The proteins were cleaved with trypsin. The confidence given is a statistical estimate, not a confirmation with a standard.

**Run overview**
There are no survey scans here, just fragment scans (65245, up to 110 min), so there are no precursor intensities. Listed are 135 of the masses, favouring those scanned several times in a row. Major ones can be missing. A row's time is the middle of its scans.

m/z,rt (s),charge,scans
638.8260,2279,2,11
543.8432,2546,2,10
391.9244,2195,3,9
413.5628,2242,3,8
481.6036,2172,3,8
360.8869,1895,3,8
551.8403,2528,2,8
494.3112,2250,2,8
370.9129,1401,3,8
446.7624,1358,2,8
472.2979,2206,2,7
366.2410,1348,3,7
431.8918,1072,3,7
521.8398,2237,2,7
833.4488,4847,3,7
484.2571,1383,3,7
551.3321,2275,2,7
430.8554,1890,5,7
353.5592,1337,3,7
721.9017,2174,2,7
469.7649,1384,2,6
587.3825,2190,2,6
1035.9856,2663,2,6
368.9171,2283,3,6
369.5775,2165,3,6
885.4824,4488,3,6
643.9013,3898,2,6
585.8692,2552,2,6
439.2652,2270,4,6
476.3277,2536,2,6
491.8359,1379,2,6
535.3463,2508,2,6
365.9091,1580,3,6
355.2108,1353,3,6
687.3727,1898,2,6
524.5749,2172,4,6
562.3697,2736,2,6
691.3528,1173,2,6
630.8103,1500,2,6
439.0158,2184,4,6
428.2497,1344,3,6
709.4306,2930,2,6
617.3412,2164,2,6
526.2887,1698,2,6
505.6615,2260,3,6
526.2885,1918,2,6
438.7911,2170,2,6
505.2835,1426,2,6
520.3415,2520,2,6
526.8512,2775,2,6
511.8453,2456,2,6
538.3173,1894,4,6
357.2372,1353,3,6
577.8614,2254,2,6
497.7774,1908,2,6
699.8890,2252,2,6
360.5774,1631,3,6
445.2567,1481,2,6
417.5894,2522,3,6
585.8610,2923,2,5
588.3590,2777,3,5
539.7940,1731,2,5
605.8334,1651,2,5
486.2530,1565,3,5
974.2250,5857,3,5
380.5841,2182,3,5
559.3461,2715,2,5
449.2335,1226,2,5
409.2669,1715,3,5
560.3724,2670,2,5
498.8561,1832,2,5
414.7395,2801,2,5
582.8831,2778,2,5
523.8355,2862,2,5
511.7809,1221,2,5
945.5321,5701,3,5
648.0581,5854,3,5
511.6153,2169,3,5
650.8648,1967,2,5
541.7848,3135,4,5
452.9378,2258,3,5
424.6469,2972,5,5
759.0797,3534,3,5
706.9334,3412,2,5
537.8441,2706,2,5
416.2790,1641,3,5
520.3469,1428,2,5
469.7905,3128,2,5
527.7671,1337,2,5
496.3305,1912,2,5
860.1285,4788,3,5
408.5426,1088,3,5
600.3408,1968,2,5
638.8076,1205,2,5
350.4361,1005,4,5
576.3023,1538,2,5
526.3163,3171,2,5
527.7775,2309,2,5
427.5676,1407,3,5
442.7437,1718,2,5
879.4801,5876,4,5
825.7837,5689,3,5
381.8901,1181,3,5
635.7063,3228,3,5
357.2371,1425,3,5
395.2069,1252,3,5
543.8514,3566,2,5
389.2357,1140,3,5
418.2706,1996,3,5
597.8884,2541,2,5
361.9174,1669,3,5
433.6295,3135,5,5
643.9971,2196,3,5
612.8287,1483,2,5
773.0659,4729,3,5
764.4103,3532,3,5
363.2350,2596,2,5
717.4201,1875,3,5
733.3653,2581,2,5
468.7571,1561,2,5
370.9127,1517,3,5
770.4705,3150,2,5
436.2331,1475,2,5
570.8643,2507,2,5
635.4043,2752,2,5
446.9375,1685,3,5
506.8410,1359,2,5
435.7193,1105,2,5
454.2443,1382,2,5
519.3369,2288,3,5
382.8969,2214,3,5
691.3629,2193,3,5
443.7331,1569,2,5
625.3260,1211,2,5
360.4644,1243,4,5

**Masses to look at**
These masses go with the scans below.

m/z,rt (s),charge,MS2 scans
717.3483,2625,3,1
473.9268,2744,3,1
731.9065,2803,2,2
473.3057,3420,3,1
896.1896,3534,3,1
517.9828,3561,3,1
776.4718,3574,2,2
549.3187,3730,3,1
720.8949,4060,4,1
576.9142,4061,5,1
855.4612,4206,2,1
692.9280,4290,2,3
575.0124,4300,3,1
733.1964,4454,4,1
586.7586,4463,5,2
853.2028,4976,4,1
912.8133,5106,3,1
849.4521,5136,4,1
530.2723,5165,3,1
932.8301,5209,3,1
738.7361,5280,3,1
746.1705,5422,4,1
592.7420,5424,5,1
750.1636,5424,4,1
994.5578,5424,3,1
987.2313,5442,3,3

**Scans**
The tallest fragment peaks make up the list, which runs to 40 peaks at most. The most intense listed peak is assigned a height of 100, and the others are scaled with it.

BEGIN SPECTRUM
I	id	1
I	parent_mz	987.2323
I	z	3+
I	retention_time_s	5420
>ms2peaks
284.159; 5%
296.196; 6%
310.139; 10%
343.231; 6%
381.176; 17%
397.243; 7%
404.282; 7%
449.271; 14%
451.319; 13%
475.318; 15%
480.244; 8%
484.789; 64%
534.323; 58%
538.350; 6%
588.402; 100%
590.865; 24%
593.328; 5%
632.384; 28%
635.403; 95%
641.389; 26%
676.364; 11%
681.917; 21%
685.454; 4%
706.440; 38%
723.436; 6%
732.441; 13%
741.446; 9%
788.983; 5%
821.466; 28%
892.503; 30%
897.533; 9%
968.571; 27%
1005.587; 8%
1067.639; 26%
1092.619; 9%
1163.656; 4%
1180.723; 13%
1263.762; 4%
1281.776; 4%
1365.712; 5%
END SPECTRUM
Ions assigned:
y1+ +K[+304.2071] 451.319
y2+ +S 538.350
y3+ +P 635.403
y4+ +A 706.440
y5+ +D 821.466
y6+ +A 892.503
y7+ +L 1005.587
y8+ +S 1092.619
y9+ +A 1163.656
y11+ +SD 1365.712
b1+ +[+304.2071]-V 404.282
b2+ +A 475.318
b3+ +L 588.402
b4+ +P 685.454
b6+ +PD 897.533
b7+ +A 968.571
b8+ +V 1067.639
b9+ +L 1180.723
b10+ +T 1281.776
b10-H2O+ 1263.762
int PPD 310.139
int PPDA 381.176
int PPDAV 480.244
int PPDAVL 593.328
Putative peptide: [+304.2071]-VALPPDAVLTVTLSDASLADAPSK[+304.2071]
Confidence: secure, 99%

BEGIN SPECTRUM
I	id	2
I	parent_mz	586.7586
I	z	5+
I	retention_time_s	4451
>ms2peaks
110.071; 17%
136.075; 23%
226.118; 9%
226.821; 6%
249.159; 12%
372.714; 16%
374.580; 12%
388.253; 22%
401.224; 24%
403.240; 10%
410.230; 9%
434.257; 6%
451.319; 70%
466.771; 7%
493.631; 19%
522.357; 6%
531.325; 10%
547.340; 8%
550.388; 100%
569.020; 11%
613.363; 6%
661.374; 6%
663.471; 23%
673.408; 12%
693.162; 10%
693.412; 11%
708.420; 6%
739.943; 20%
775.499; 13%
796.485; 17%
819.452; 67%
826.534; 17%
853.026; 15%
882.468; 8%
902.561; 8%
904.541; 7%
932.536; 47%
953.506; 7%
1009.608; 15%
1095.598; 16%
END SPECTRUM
Ions assigned:
y1+ +K[+304.2071] 451.319
y2+ +V 550.388
y4+ +PQ 775.499
y4++ 388.253
y8++ 613.363
b4+++ 374.580
b7++ +ELD 739.943
b7+++ 493.631
b8++ +L 796.485
b8+++ 531.325
b9++ +I 853.026
b9+++ 569.020
b10++ +V 902.561
b12++ +VD 1009.608
b12+++ 673.408
int PQ 226.118
imm H 110.071
Putative peptide: [+304.2071]-RK[+304.2071]LDELDLIVVDHPQVK[+304.2071]
Confidence: secure, 99%

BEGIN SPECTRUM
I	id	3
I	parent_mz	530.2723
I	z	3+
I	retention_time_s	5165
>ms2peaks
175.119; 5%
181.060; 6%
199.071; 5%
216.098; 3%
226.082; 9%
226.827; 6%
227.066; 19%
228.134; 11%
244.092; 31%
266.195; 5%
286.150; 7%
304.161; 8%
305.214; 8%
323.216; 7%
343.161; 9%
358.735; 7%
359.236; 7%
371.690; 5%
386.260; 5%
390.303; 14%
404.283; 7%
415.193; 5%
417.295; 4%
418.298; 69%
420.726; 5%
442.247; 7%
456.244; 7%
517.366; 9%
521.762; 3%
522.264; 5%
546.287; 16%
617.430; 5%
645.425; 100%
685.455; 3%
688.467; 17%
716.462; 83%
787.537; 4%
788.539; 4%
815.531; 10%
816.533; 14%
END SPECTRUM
Ions assigned: none made
Putative peptide: unidentified

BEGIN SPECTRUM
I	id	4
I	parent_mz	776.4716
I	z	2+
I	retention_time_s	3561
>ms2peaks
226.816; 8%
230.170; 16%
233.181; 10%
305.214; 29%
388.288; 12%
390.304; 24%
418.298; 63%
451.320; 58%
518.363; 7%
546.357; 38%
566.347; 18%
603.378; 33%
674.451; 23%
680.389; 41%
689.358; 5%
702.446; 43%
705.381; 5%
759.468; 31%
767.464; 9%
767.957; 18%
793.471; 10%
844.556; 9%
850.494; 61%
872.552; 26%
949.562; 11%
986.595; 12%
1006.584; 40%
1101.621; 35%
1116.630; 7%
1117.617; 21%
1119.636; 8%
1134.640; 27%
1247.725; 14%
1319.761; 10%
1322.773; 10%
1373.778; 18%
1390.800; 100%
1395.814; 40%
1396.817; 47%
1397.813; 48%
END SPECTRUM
Ions assigned:
y1+ +K[+304.2071] 451.320
y2+ +D 566.347
y3+ +N 680.389
y4+ +I 793.471
y5+ +G 850.494
y6+ +V 949.562
y7+ +G 1006.584
y8+ +Q 1134.640
b1+ +[+304.2071]-L 418.298
b2+ +Q 546.357
b3+ +G 603.378
b4+ +V 702.446
b5+ +G 759.468
b6+ +I 872.552
b7+ +N 986.595
b8+ +D 1101.621
y8-H2O+ 1116.630
y8-NH3+ 1117.617
a1+ 390.304
a2+ 518.363
a4+ 674.451
a6+ 844.556
parent-H2O++ 767.464
parent-NH3++ 767.957
cleaved tag 305.214
Putative peptide: [+304.2071]-LQGVGINDK[+304.2071]
Confidence: secure, 99%

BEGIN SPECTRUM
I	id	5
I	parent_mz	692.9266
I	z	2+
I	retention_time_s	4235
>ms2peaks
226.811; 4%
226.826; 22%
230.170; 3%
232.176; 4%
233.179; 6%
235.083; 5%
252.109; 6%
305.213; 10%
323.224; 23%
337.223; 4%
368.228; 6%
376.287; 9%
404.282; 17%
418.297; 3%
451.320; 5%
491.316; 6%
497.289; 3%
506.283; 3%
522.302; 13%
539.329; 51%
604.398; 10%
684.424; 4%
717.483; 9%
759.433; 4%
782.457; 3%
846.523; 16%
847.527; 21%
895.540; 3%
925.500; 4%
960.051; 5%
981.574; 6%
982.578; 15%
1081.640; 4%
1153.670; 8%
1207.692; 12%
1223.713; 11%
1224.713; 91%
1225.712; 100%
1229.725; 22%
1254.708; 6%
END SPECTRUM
Ions assigned:
y5+ 539.329
y9+ 981.574
b1+ +[+304.2071]-V 404.282
b2+ +S 491.316
b3+ +L 604.398
b4+ +I 717.483
b5+ +E 846.523
y3-NH3+ 368.228
y5-NH3+ 522.302
a1+ 376.287
cleaved tag 305.213
Putative peptide: [+304.2071]-VSLIEPGPIR
Confidence: secure, 99%

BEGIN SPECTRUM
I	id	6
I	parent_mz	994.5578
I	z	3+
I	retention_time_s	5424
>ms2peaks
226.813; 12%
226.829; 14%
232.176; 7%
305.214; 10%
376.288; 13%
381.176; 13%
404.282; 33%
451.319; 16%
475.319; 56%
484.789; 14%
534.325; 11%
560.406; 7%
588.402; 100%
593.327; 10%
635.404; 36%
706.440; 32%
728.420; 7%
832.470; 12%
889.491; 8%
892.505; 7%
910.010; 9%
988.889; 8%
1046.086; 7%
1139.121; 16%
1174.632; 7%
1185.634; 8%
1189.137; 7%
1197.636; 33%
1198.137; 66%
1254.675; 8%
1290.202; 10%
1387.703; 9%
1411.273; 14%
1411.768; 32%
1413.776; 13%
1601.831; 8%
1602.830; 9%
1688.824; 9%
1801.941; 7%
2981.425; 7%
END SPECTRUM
Ions assigned: none made
Putative peptide: not identified

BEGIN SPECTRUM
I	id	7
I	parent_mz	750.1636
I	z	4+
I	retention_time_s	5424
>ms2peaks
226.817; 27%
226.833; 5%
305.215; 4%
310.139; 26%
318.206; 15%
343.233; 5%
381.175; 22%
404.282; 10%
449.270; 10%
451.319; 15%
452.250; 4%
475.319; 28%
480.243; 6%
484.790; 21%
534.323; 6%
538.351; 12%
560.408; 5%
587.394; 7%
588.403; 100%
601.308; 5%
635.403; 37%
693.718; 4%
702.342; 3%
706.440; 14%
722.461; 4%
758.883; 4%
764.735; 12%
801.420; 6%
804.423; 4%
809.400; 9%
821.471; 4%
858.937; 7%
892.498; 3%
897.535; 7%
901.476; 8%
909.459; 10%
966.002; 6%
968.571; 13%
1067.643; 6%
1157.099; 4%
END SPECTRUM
Compared with scan 1, this peptide measures about 37.95 Da heavier. The peaks in common include scan 1's b7+, b8+, y1+, y2+, y3+, y4+, y5+ and y6+.
Ions assigned:
y1+ +K[+304.2071] 451.319
y2+ +S 538.351
y3+ +P 635.403
y3++ 318.206
y4+ +A 706.440
y5+ +D 821.471
y6+ +A 892.498
y12++ 758.883
y13++ +T 809.400
y14++ +V 858.937
y15++ +T 909.459
y16++ +L 966.002
y20++ 1157.099
b1+ +[+304.2071]-V 404.282
b2+ +A 475.319
b3+ +L 588.403
b6+ +PPD 897.535
b7+ +A 968.571
b8+ +V 1067.643
a3+ 560.408
int PPD 310.139
int PPDA 381.175
int PPDAV 480.243
cleaved tag 305.215
Putative peptide: [+304.2071]-VALPPDAVLTVTLSDASLADAPSK[+304.2071] and a calcium ion in place of two protons (+37.947 Da), position not fixed by the fragments
Confidence: probable, 90%

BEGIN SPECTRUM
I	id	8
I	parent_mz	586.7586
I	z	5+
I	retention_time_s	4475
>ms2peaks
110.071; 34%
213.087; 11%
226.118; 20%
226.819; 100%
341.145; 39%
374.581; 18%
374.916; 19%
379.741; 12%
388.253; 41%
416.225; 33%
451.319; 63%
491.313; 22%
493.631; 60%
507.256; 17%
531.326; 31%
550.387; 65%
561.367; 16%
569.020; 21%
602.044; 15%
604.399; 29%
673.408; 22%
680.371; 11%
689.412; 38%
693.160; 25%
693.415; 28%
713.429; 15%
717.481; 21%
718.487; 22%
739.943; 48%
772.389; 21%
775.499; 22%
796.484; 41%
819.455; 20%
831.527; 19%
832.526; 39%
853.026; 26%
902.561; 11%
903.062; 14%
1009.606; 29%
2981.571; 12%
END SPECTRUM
The same precursor as scan 2 and at about the same time. The peaks in common include that scan's b9+++, b10++, b12++, b12+++, y1+, y2+, y4+ and y4++.
Ions assigned:
y1+ +K[+304.2071] 451.319
y2+ +V 550.387
y4+ +PQ 775.499
y4++ 388.253
b4++ 561.367
b4+++ 374.581
b7++ +ELD 739.943
b7+++ 493.631
b8++ +L 796.484
b8+++ 531.326
b9++ +I 853.026
b9+++ 569.020
b10++ +V 902.561
b10+++ 602.044
b12++ +VD 1009.606
b12+++ 673.408
y4-NH3++ 379.741
int PQ 226.118
imm H 110.071
b4+++ iso1 374.916
b10++ iso1 903.062
Putative peptide: [+304.2071]-RK[+304.2071]LDELDLIVVDHPQVK[+304.2071]
Confidence: secure, 99%

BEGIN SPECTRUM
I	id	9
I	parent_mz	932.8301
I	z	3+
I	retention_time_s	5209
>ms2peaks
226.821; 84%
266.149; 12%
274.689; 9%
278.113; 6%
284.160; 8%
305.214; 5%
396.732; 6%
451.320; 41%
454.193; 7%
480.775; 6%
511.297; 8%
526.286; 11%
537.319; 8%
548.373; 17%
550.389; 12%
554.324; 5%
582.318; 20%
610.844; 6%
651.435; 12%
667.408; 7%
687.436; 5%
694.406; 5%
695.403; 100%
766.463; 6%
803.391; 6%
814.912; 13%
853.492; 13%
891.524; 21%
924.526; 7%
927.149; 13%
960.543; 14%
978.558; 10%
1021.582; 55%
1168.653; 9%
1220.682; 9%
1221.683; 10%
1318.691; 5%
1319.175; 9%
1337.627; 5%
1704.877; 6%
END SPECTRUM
Ions assigned:
y1+ +K[+304.2071] 451.320
y2+ +V 550.389
y3+ +T 651.435
y4+ +D 766.463
y5+ +S 853.492
y6+ +A 924.526
y7+ +P 1021.582
y7++ 511.297
y8+ +F 1168.653
b2+ +[+304.2071]-NY 582.318
b3+ +I 695.403
b5+ +PV 891.524
b6+ +S 978.558
b8+ +IE 1220.682
b6-H2O+ 960.543
a2+ 554.324
a3+ 667.408
parent-NH3+++ 927.149
int PVS-H2O 266.149
int YN 278.113
int PVS 284.160
int PVSIE 526.286
cleaved tag 305.214
b8+ iso1 1221.683
Putative peptide: [+304.2071]-NYIPVSIEYNMFPASDTVK[+304.2071]
Confidence: secure, 99%

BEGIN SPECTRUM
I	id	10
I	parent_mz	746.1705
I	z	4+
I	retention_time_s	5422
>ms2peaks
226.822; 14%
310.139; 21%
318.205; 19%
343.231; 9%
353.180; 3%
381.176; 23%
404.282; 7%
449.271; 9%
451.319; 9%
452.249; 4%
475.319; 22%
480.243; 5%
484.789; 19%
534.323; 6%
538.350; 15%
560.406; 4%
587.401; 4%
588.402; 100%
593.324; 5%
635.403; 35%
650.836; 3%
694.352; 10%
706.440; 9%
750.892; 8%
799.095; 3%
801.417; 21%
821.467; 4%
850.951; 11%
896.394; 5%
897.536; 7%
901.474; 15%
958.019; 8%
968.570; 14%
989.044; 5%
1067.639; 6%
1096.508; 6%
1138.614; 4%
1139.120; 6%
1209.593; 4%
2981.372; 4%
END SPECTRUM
Relative to scan 1, this peptide measures about 21.98 Da heavier. Shared peaks include that scan's b6+, b7+, b8+, y1+, y2+, y3+, y4+ and y5+.
Ions assigned:
y1+ +K[+304.2071] 451.319
y2+ +S 538.350
y3+ +P 635.403
y3++ 318.205
y4+ +A 706.440
y5+ +D 821.467
y10++ 650.836
y11++ +S 694.352
y12++ +L 750.892
y13++ +T 801.417
y14++ +V 850.951
y15++ +T 901.474
y16++ +L 958.019
b1+ +[+304.2071]-V 404.282
b2+ +A 475.319
b3+ +L 588.402
b6+ +PPD 897.536
b7+ +A 968.570
b8+ +V 1067.639
a3+ 560.406
int PPD 310.139
int PPDA 381.176
int PPDAV 480.243
int PPDAVL 593.324
Putative peptide: [+304.2071]-VALPPDAVLTVTLSDASLADAPSK[+304.2071] with a sodium ion in place of a proton (+21.982 Da) (unlocalised)
Confidence: probable, 90%

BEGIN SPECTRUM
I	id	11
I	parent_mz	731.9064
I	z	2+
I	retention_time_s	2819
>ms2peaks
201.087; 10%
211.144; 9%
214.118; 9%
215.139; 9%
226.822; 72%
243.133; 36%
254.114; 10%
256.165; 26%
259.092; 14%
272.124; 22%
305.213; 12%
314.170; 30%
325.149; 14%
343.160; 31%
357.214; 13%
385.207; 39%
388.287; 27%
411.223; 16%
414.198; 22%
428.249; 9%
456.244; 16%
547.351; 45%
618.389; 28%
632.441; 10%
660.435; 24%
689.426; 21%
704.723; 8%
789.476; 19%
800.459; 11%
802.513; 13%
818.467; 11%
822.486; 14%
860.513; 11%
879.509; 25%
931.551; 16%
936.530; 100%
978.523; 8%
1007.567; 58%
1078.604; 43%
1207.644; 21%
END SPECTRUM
Ions assigned:
y4+ 822.486
y5+ +G 879.509
y6+ +G 936.530
y7+ +A 1007.567
y8+ +A 1078.604
y9+ +E 1207.644
b3+ +AAI 256.165
b4+ +E 385.207
b5+ +A 456.244
y2-H2O+ 259.092
a4+ 357.214
a5+ 428.249
int EAA-H2O 254.114
int EAA 272.124
int AIE 314.170
int GGK[+304.2071] 547.351
int AGGK[+304.2071] 618.389
int GGK[+304.2071]I 660.435
cleaved tag 305.213
Putative peptide: AAIEAAGGK[+304.2071]IEE
Confidence: secure, 99%

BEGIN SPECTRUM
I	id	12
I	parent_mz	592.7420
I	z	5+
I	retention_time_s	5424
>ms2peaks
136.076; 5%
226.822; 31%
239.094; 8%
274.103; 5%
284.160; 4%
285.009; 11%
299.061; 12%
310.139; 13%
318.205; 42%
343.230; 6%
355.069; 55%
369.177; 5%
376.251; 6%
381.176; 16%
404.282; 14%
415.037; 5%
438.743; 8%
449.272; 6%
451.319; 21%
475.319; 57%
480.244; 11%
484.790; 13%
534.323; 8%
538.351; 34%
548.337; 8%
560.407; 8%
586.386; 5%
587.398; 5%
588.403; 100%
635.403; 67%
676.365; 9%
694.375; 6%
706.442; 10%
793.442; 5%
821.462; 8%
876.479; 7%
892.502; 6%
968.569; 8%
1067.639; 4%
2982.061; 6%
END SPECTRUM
Same neutral mass as scan 1, at another charge and at about the same time. The peaks in common include that scan's b7+, b8+, y1+, y2+, y3+, y4+, y5+ and y6+.
Ions assigned:
y1+ +K[+304.2071] 451.319
y2+ +S 538.351
y3+ +P 635.403
y3++ 318.205
y4+ +A 706.442
y5+ +D 821.462
y6+ +A 892.502
b1+ +[+304.2071]-V 404.282
b2+ +A 475.319
b3+ +L 588.403
b7+ 968.569
b8+ +V 1067.639
a3+ 560.407
int SDA 274.103
int PPD 310.139
int PPDA 381.176
int PPDAV 480.244
Putative peptide: [+304.2071]-VALPPDAVLTVTLSDASLADAPSK[+304.2071]
Confidence: probable, 90%

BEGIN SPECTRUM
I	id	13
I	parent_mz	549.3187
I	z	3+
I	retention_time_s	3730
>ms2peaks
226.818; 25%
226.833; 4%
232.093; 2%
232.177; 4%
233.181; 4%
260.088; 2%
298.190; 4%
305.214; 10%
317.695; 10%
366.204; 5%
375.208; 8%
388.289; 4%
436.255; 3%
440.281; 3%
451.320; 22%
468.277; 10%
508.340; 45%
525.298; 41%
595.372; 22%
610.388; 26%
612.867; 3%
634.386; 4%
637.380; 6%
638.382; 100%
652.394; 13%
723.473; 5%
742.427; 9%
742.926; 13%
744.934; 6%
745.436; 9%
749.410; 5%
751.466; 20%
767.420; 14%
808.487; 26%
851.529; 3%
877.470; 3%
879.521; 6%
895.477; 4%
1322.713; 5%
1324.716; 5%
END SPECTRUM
Ions assigned:
y1+ +K[+304.2071] 451.320
y2+ +G 508.340
y3+ +S 595.372
y3++ 298.190
y4+ +G 652.394
y5+ +N[+0.9840] 767.420
y7+ +GA 895.477
b1+ +[+304.2071]-Y 468.277
b2+ +G 525.298
b3+ +L 638.382
b4+ +I 751.466
b5+ +G 808.487
b6+ +A 879.521
y4-H2O+ 634.386
y4-H2O++ 317.695
y5-H2O+ 749.410
y5-H2O++ 375.208
y7-H2O+ 877.470
a1+ 440.281
a3+ 610.388
a4+ 723.473
a6+ 851.529
int N[+0.9840]GS 260.088
cleaved tag 305.214
Putative peptide: [+304.2071]-YGLIGAN[+0.9840]GSGK[+304.2071]
Confidence: secure, 99%

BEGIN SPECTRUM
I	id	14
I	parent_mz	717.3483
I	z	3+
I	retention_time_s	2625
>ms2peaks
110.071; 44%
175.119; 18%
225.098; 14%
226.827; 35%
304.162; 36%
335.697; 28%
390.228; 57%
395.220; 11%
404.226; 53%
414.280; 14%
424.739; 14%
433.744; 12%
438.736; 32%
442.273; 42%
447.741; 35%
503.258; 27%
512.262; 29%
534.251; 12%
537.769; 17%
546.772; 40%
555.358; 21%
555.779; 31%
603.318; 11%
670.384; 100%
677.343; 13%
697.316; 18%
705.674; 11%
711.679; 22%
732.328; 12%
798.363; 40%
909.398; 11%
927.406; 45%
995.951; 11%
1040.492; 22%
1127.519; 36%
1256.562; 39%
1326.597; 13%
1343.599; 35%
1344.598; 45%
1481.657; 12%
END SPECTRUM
Ions assigned:
y1+ +R 175.119
y2+ +E 304.162
y4+ +TE 534.251
y5+ +Y 697.316
y6+ +T 798.363
y7+ +E 927.406
y8+ +L 1040.492
y9+ +S 1127.519
y10+ +E 1256.562
y11+ +S 1343.599
b1+ +[+304.2071]-H 442.273
b2+ +L 555.358
b3+ +D 670.384
b3++ 335.697
b4++ +H 404.226
b5++ +S 447.741
b6++ +E 512.262
b7++ +S 555.779
y7-H2O+ 909.398
b4-H2O++ 395.220
b5-H2O++ 438.736
b6-H2O++ 503.258
b7-H2O++ 546.772
b8-H2O++ 603.318
a1+ 414.280
parent-NH3+++ 711.679
int HS 225.098
imm H 110.071
y11+ iso1 1344.598
Putative peptide: [+304.2071]-HLDHSESLETYTEER
Confidence: secure, 99%

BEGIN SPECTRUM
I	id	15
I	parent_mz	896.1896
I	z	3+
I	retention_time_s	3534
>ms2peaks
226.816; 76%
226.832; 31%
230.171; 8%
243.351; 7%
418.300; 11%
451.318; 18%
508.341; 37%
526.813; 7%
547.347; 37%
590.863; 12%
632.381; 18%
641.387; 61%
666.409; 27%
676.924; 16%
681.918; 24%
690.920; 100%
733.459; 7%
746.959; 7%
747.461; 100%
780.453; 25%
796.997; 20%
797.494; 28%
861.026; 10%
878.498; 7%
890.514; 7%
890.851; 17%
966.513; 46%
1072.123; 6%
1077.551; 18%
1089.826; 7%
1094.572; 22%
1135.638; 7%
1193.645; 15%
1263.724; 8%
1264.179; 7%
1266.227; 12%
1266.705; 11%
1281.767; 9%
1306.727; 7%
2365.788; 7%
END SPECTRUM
Ions assigned:
y1+ +K[+304.2071] 451.318
y2+ +G 508.341
y4+ +GT 666.409
y5+ +N 780.453
y7+ +GE 966.513
y8+ +Q 1094.572
y9+ +V 1193.645
y10+ +L 1306.727
b1+ +[+304.2071]-I 418.300
b5++ 547.347
b6++ +S 590.863
b7+ +T 1281.767
b7++ 641.387
b8++ +V 690.920
b9++ +L 747.461
b10++ +V 796.997
b11++ +Q 861.026
y8-NH3+ 1077.551
b7-H2O++ 632.381
b8-H2O++ 681.918
parent-NH3+++ 890.514
b10++ iso1 797.494
parent-NH3+++ iso1 890.851
Putative peptide: [+304.2071]-IK[+304.2071]GADSTVLVQGENGTGK[+304.2071]
Confidence: secure, 99%

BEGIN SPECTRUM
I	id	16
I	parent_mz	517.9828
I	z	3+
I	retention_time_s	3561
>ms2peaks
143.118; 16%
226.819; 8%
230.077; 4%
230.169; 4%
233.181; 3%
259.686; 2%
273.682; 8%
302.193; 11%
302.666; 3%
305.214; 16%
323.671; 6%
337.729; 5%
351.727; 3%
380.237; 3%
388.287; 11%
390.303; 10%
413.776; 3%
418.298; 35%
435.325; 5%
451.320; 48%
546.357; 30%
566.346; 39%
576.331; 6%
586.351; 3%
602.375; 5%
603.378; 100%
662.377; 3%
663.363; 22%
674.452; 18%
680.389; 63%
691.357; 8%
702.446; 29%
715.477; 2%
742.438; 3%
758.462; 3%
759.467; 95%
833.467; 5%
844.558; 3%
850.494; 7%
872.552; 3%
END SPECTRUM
Same neutral mass as scan 4, in a different charge state and at about the same time. Recurring here: that scan's b3+, b4+, b5+, b6+, y1+, y2+, y3+ and y5+.
Ions assigned:
y1+ +K[+304.2071] 451.320
y2+ +D 566.346
y3+ +N 680.389
y5+ +GI 850.494
b1+ +[+304.2071]-L 418.298
b2+ +Q 546.357
b3+ +G 603.378
b4+ +V 702.446
b5+ +G 759.467
b6+ +I 872.552
y3-H2O+ 662.377
y3-NH3+ 663.363
y5-NH3+ 833.467
b3-NH3+ 586.351
b5-NH3+ 742.438
a1+ 390.303
a4+ 674.452
a6+ 844.558
int ND 230.077
cleaved tag 305.214
Putative peptide: [+304.2071]-LQGVGINDK[+304.2071]
Confidence: secure, 99%

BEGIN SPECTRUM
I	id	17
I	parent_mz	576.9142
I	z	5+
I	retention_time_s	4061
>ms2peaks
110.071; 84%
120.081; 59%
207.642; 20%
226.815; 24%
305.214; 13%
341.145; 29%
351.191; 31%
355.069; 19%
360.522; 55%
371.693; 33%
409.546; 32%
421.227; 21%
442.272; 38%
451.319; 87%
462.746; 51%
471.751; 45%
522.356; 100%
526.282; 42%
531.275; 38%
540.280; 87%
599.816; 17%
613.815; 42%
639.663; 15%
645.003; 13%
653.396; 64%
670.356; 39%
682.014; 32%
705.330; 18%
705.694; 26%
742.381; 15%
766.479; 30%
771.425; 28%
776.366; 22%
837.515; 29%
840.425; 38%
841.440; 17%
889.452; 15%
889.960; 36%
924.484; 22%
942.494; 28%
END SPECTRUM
Ions assigned:
y1+ +K[+304.2071] 451.319
y2+ +A 522.356
y3+ +M 653.396
y4+ +L 766.479
y5+ +A 837.515
y11++ 771.425
b1+ +[+304.2071]-H 442.272
b4+ +QGD 742.381
b4++ 371.693
b5+ +V 841.440
b5++ 421.227
b6+ +T 942.494
b6++ 471.751
b7++ +H 540.280
b7+++ 360.522
b8++ +F 613.815
b8+++ 409.546
b9++ +L 670.356
b12++ +PEN 840.425
b13++ +V 889.960
b15+++ +HQ 682.014
b16+++ +A 705.694
b6-H2O+ 924.484
b6-H2O++ 462.746
b7-H2O++ 531.275
int PEN 341.145
int PENVHQ 705.330
imm H 110.071
imm F 120.081
cleaved tag 305.214
Putative peptide: [+304.2071]-HQGDVTHFLPENVHQALMAK[+304.2071]
Confidence: secure, 99%

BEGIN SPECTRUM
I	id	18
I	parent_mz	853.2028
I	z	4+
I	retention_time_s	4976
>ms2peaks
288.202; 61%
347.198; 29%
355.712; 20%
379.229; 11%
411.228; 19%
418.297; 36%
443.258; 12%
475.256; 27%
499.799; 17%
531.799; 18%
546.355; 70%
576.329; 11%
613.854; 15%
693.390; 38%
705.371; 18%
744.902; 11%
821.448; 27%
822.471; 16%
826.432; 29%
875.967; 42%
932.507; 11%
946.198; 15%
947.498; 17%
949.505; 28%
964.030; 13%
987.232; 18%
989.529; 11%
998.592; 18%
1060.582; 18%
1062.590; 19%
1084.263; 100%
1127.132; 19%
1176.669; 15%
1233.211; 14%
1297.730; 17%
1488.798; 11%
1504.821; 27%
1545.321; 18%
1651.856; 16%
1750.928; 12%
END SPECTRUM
Ions assigned:
y2+ +IR 288.202
y5+ +K[+304.2071]YD 998.592
y5++ 499.799
y7++ +LD 613.854
y9+ +FD 1488.798
y9++ 744.902
y10+ +Y 1651.856
y10++ 826.432
y11+ +V 1750.928
y11++ 875.967
y12++ +I 932.507
y13++ +N 989.529
b1+ +[+304.2071]-L 418.297
b2+ +Q 546.355
b3+ +M[+15.9949] 693.390
b4+ +Q 821.448
b5+ +Q 949.505
b6+ +L 1062.590
Putative peptide: [+304.2071]-LQM[+15.9949]QQLQQNNIVYFDLDK[+304.2071]YDIR
Confidence: secure, 99%
Apparently also in the isolation window: [+304.2071]-VGDEIEIIGIRPTQK[+304.2071]TTVTGIEMFR (4+), giving b3+ 576.329, b4+ 705.371, b6+ 947.498, b7+ 1060.582

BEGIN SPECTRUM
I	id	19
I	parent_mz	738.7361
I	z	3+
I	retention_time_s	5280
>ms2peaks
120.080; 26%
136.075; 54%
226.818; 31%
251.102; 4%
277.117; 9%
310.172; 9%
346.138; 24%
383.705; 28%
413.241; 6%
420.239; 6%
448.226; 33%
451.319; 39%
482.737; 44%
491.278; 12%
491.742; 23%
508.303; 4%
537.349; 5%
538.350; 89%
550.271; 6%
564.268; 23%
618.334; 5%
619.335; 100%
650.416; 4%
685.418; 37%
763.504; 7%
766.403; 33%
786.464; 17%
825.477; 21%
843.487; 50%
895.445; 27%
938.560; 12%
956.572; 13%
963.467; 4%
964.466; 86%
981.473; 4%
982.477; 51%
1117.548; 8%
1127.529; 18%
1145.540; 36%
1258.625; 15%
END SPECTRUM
Ions assigned:
y1+ +K[+304.2071] 451.319
y2+ +S 538.350
y3+ +F 685.418
y4+ +T 786.464
y5+ +G 843.487
y6+ +L 956.572
b1+ +[+304.2071]-D 420.239
b2+ +A 491.278
b3+ +Q 619.335
b4+ +F 766.403
b5+ +E 895.445
b6+ +S 982.477
b7+ +Y 1145.540
b8+ +L 1258.625
y5-H2O+ 825.477
y5-H2O++ 413.241
y6-H2O+ 938.560
b6-H2O+ 964.466
b7-H2O+ 1127.529
a7+ 1117.548
int SY 251.102
int FE 277.117
imm F 120.080
imm Y 136.075
Putative peptide: [+304.2071]-DAQFESYLLGTFSK[+304.2071]
Confidence: secure, 99%

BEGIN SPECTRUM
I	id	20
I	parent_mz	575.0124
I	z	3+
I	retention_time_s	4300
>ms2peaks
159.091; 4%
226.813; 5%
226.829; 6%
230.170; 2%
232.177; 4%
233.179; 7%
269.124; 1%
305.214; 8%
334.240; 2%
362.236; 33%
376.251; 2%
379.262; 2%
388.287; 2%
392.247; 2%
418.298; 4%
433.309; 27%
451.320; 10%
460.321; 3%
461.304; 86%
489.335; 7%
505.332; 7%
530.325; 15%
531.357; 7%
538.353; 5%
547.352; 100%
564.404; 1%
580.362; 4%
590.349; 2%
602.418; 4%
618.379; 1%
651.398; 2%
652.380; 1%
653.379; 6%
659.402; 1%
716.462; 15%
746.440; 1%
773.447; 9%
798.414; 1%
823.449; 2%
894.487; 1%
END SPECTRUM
Ions assigned:
y1+ +K[+304.2071] 451.320
y2+ +E 580.362
y3+ +A 651.398
y5+ +GD 823.449
y6+ +A 894.487
b1+ +[+304.2071]-I 418.298
b2+ +A 489.335
b3+ +L 602.418
b4+ +N 716.462
y1-H2O+ 433.309
cleaved tag 305.214
Putative peptide: [+304.2071]-IALNIAGDAEK[+304.2071]
Confidence: probable, 90%

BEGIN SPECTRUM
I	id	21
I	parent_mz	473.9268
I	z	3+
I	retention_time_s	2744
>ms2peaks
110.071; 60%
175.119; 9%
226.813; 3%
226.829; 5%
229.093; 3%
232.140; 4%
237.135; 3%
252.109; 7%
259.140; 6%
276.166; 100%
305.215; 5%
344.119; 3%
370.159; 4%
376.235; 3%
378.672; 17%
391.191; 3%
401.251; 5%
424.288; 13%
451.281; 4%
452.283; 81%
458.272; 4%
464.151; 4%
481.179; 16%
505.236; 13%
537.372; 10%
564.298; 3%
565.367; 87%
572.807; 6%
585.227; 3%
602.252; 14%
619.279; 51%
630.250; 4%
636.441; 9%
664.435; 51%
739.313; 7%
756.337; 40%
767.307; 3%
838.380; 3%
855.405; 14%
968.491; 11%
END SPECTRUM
Ions assigned:
y1+ +R 175.119
y2+ +T 276.166
y3+ +D 391.191
y4+ +N 505.236
y5+ +N 619.279
y6+ +H 756.337
y6++ 378.672
y7+ +V 855.405
y8+ +L 968.491
b1+ +[+304.2071]-F 452.283
b2+ +L 565.367
b3+ +V 664.435
b4++ +H 401.251
b5++ +N 458.272
b7++ +ND 572.807
y2-NH3+ 259.140
y5-NH3+ 602.252
y6-NH3+ 739.313
y6-NH3++ 370.159
y7-NH3+ 838.380
b7-NH3++ 564.298
a1+ 424.288
a2+ 537.372
a3+ 636.441
int NN 229.093
int VH 237.135
int HN 252.109
int NND 344.119
int HNND 481.179
imm H 110.071
cleaved tag 305.215
Putative peptide: [+304.2071]-FLVHNNDTR
Confidence: secure, 99%

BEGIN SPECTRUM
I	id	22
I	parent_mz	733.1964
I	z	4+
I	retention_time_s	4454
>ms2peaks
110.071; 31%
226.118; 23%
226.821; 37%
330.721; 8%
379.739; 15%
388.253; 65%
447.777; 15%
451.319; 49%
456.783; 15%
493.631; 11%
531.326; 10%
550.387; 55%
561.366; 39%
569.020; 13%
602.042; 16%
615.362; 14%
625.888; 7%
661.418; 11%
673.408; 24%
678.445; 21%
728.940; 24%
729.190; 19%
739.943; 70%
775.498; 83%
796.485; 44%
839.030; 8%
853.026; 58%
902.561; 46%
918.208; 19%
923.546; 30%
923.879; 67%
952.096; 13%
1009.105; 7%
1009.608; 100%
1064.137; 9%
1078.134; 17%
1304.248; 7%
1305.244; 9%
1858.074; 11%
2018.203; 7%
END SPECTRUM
The same neutral mass as scan 2, in a different charge state and at about the same time. Recurring here: that scan's b9+++, b10++, b12++, b12+++, y1+, y2+, y4+ and y4++.
Ions assigned:
y1+ +K[+304.2071] 451.319
y2+ +V 550.387
y3+ +Q 678.445
y4+ +P 775.498
y4++ 388.253
y5++ +H 456.783
b4++ 561.366
b5++ +E 625.888
b7++ +LD 739.943
b7+++ 493.631
b8++ +L 796.485
b8+++ 531.326
b9++ +I 853.026
b9+++ 569.020
b10++ +V 902.561
b10+++ 602.042
b11++ +V 952.096
b12+ +D 2018.203
b12++ 1009.608
b12+++ 673.408
b13++ +H 1078.134
y3-NH3+ 661.418
y4-NH3++ 379.739
parent-NH3++++ 728.940
int PQ 226.118
imm H 110.071
parent-NH3++++ iso1 729.190
Putative peptide: [+304.2071]-RK[+304.2071]LDELDLIVVDHPQVK[+304.2071]
Confidence: secure, 99%

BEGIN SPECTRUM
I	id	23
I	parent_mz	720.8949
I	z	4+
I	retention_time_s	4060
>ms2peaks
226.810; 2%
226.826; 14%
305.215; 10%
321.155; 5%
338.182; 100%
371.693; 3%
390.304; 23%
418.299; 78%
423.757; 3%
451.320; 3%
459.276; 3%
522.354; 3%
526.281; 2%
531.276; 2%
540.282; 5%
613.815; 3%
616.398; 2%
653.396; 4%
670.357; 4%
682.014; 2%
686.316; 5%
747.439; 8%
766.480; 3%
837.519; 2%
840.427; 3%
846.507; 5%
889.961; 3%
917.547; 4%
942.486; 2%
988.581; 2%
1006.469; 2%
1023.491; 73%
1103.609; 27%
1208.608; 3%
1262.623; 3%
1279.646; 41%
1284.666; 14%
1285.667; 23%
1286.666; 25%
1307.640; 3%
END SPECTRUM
The same neutral mass as scan 17, at another charge and at about the same time. The peaks in common include that scan's b12++, b13++, b15+++, y1+, y2+, y3+, y4+ and y5+.
Ions assigned:
y1+ +K[+304.2071] 451.320
y2+ +A 522.354
y3+ +M 653.396
y4+ +L 766.480
y5+ +A 837.519
b4++ 371.693
b6+ +VT 942.486
b7++ +H 540.282
b8++ +F 613.815
b9++ +L 670.357
b12++ +PEN 840.427
b13++ +V 889.961
b15+++ +HQ 682.014
b7-H2O++ 531.276
b8-H2O+ 1208.608
cleaved tag 305.215
Putative peptide: [+304.2071]-HQGDVTHFLPENVHQALMAK[+304.2071]
Confidence: probable, 90%
Apparently also in the isolation window: [+304.2071]-IPTMVAADYR (2+), giving y2+ 338.182, b3+ 616.398, b4+ 747.439, b5+ 846.507, b6+ 917.547, b7+ 988.581, y9+ 1023.491, b8+ 1103.609

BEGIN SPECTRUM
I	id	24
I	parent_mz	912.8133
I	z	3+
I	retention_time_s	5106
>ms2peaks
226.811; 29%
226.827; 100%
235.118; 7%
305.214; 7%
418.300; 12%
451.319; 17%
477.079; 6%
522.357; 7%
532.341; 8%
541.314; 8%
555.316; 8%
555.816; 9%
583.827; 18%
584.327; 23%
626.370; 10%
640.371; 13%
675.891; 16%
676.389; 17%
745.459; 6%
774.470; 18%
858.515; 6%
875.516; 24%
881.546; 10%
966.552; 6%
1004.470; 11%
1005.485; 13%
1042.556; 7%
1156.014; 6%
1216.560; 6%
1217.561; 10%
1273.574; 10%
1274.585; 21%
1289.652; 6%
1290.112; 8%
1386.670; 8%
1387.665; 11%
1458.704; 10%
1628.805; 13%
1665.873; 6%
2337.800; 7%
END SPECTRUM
Ions assigned:
y8+ 1004.470
y10+ +PD 1216.560
y11+ +G 1273.574
y12+ +L 1386.670
b1+ +[+304.2071]-L 418.300
b2+ +N 532.341
b4+ +LE 774.470
b5+ +T 875.516
b7++ +PH 555.316
b8++ +G 583.827
b9++ +L 640.371
b10++ +A 675.891
cleaved tag 305.214
b7++ iso1 555.816
b8++ iso1 584.327
b10++ iso1 676.389
y12+ iso1 1387.665
Putative peptide: [+304.2071]-LNLETPHGLALGPDGFYYIGER
Confidence: secure, 99%

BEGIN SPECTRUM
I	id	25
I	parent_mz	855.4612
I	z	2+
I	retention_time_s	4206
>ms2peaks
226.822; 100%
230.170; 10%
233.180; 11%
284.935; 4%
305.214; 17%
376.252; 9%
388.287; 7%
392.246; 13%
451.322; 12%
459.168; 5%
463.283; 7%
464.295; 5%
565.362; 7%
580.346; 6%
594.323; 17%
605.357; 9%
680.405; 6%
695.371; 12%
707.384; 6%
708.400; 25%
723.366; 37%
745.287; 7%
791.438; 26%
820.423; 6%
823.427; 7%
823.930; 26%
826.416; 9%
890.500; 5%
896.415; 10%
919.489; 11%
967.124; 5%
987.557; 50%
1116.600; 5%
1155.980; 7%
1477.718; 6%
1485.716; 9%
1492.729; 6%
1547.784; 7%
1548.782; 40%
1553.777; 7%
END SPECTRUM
Ions assigned:
y1+ +K[+304.2071] 451.322
y3+ +N[-17.0265]G 605.357
y4+ +W 791.438
y5+ +V 890.500
y6+ +P 987.557
y7+ +E 1116.600
b1+ +[+304.2071]-S 392.246
b2+ +A 463.283
b3+ +M 594.323
b4+ +E 723.366
b5+ +P 820.423
b6+ +V 919.489
a4+ 695.371
cleaved tag 305.214
Putative peptide: [+304.2071]-SAMEPVWN[-17.0265]GK[+304.2071]
Confidence: favoured, 70%

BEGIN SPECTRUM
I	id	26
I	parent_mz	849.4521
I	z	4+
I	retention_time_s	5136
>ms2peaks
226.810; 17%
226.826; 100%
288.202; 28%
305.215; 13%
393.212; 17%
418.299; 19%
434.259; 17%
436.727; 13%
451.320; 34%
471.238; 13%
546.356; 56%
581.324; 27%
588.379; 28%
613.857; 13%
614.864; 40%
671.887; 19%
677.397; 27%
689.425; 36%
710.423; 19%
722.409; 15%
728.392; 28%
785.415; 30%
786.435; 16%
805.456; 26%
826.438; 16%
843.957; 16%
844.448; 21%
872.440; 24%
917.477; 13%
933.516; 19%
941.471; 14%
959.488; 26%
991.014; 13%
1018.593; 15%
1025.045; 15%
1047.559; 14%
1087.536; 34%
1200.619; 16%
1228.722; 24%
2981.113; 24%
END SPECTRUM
Ions assigned:
y2+ +IR 288.202
y7++ 613.857
y10++ +YFD 826.438
b1+ +[+304.2071]-L 418.299
b2+ +Q 546.356
b3+ +M 677.397
b4+ +Q 805.456
b5+ +Q 933.516
cleaved tag 305.215
Putative peptide: [+304.2071]-LQMQQLQQN[+0.9840]NIVYFDLDK[+304.2071]YDIR
Confidence: outside chance, 35%
Competing matches: [+304.2071]-LQMQQLQQNN[+0.9840]IVYFDLDK[+304.2071]YDIR (outside chance, 30%); [+304.2071]-LQMQQLQQ[+0.9840]NNIVYFDLDK[+304.2071]YDIR (outside chance, 10%); [+304.2071]-LQMQQLQ[+0.9840]QNNIVYFDLDK[+304.2071]YDIR (outside chance, 10%)

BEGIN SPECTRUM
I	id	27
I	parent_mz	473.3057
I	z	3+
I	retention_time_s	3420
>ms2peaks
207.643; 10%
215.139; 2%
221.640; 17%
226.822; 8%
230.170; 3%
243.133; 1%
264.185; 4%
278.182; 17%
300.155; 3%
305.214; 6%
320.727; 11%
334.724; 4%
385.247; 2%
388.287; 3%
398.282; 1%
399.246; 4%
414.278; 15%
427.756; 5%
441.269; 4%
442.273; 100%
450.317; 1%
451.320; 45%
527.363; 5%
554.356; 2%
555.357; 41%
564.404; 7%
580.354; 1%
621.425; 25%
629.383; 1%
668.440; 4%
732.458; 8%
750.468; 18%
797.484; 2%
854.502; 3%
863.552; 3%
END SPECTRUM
Ions assigned:
y1+ +K[+304.2071] 451.320
y2+ +L 564.404
y3+ +G 621.425
y4+ +E 750.468
y5+ +L 863.552
b1+ +[+304.2071]-H 442.273
b1++ 221.640
b2+ +I 555.357
b2++ 278.182
b3+ +L 668.440
b3++ 334.724
b4+ +E 797.484
b4++ 399.246
b5+ +G 854.502
b5++ 427.756
y4-H2O+ 732.458
a1+ 414.278
a2+ 527.363
int LE-CO 215.139
int LE 243.133
int LEG 300.155
cleaved tag 305.214
Putative peptide: [+304.2071]-HILEGLK[+304.2071]
Confidence: probable, 90%
Competing matches: [+304.2071]-HLIEGIK[+304.2071] (outside chance, 10%)
Mass alone cannot separate the I and L versions.

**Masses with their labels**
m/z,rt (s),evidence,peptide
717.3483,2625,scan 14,[+304.2071]-HLDHSESLETYTEER
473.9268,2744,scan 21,[+304.2071]-FLVHNNDTR
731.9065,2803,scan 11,AAIEAAGGK[+304.2071]IEE
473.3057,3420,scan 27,[+304.2071]-HILEGLK[+304.2071]
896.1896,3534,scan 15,[+304.2071]-IK[+304.2071]GADSTVLVQGENGTGK[+304.2071]
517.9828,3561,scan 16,[+304.2071]-LQGVGINDK[+304.2071]
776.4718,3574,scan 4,[+304.2071]-LQGVGINDK[+304.2071]
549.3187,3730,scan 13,[+304.2071]-YGLIGAN[+0.9840]GSGK[+304.2071]
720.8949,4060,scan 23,[+304.2071]-HQGDVTHFLPENVHQALMAK[+304.2071]
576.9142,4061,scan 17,[+304.2071]-HQGDVTHFLPENVHQALMAK[+304.2071]
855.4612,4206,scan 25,[+304.2071]-SAMEPVWN[-17.0265]GK[+304.2071] (uncertain)
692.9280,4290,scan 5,[+304.2071]-VSLIEPGPIR
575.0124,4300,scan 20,[+304.2071]-IALNIAGDAEK[+304.2071]
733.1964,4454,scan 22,[+304.2071]-RK[+304.2071]LDELDLIVVDHPQVK[+304.2071]
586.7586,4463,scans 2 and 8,[+304.2071]-RK[+304.2071]LDELDLIVVDHPQVK[+304.2071]
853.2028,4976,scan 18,[+304.2071]-LQM[+15.9949]QQLQQNNIVYFDLDK[+304.2071]YDIR
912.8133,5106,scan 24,[+304.2071]-LNLETPHGLALGPDGFYYIGER
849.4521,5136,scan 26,[+304.2071]-LQMQQLQQN[+0.9840]NIVYFDLDK[+304.2071]YDIR (uncertain)
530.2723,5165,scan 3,no label
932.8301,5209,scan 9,[+304.2071]-NYIPVSIEYNMFPASDTVK[+304.2071]
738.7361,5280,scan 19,[+304.2071]-DAQFESYLLGTFSK[+304.2071]
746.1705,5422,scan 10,"[+304.2071]-VALPPDAVLTVTLSDASLADAPSK[+304.2071] and a sodium ion in place of a proton (+21.982 Da), position not fixed by the fragments"
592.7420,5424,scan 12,[+304.2071]-VALPPDAVLTVTLSDASLADAPSK[+304.2071]
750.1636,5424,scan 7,[+304.2071]-VALPPDAVLTVTLSDASLADAPSK[+304.2071] + a calcium ion in place of two protons (+37.947 Da) (site open)
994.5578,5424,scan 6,no label
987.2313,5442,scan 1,[+304.2071]-VALPPDAVLTVTLSDASLADAPSK[+304.2071]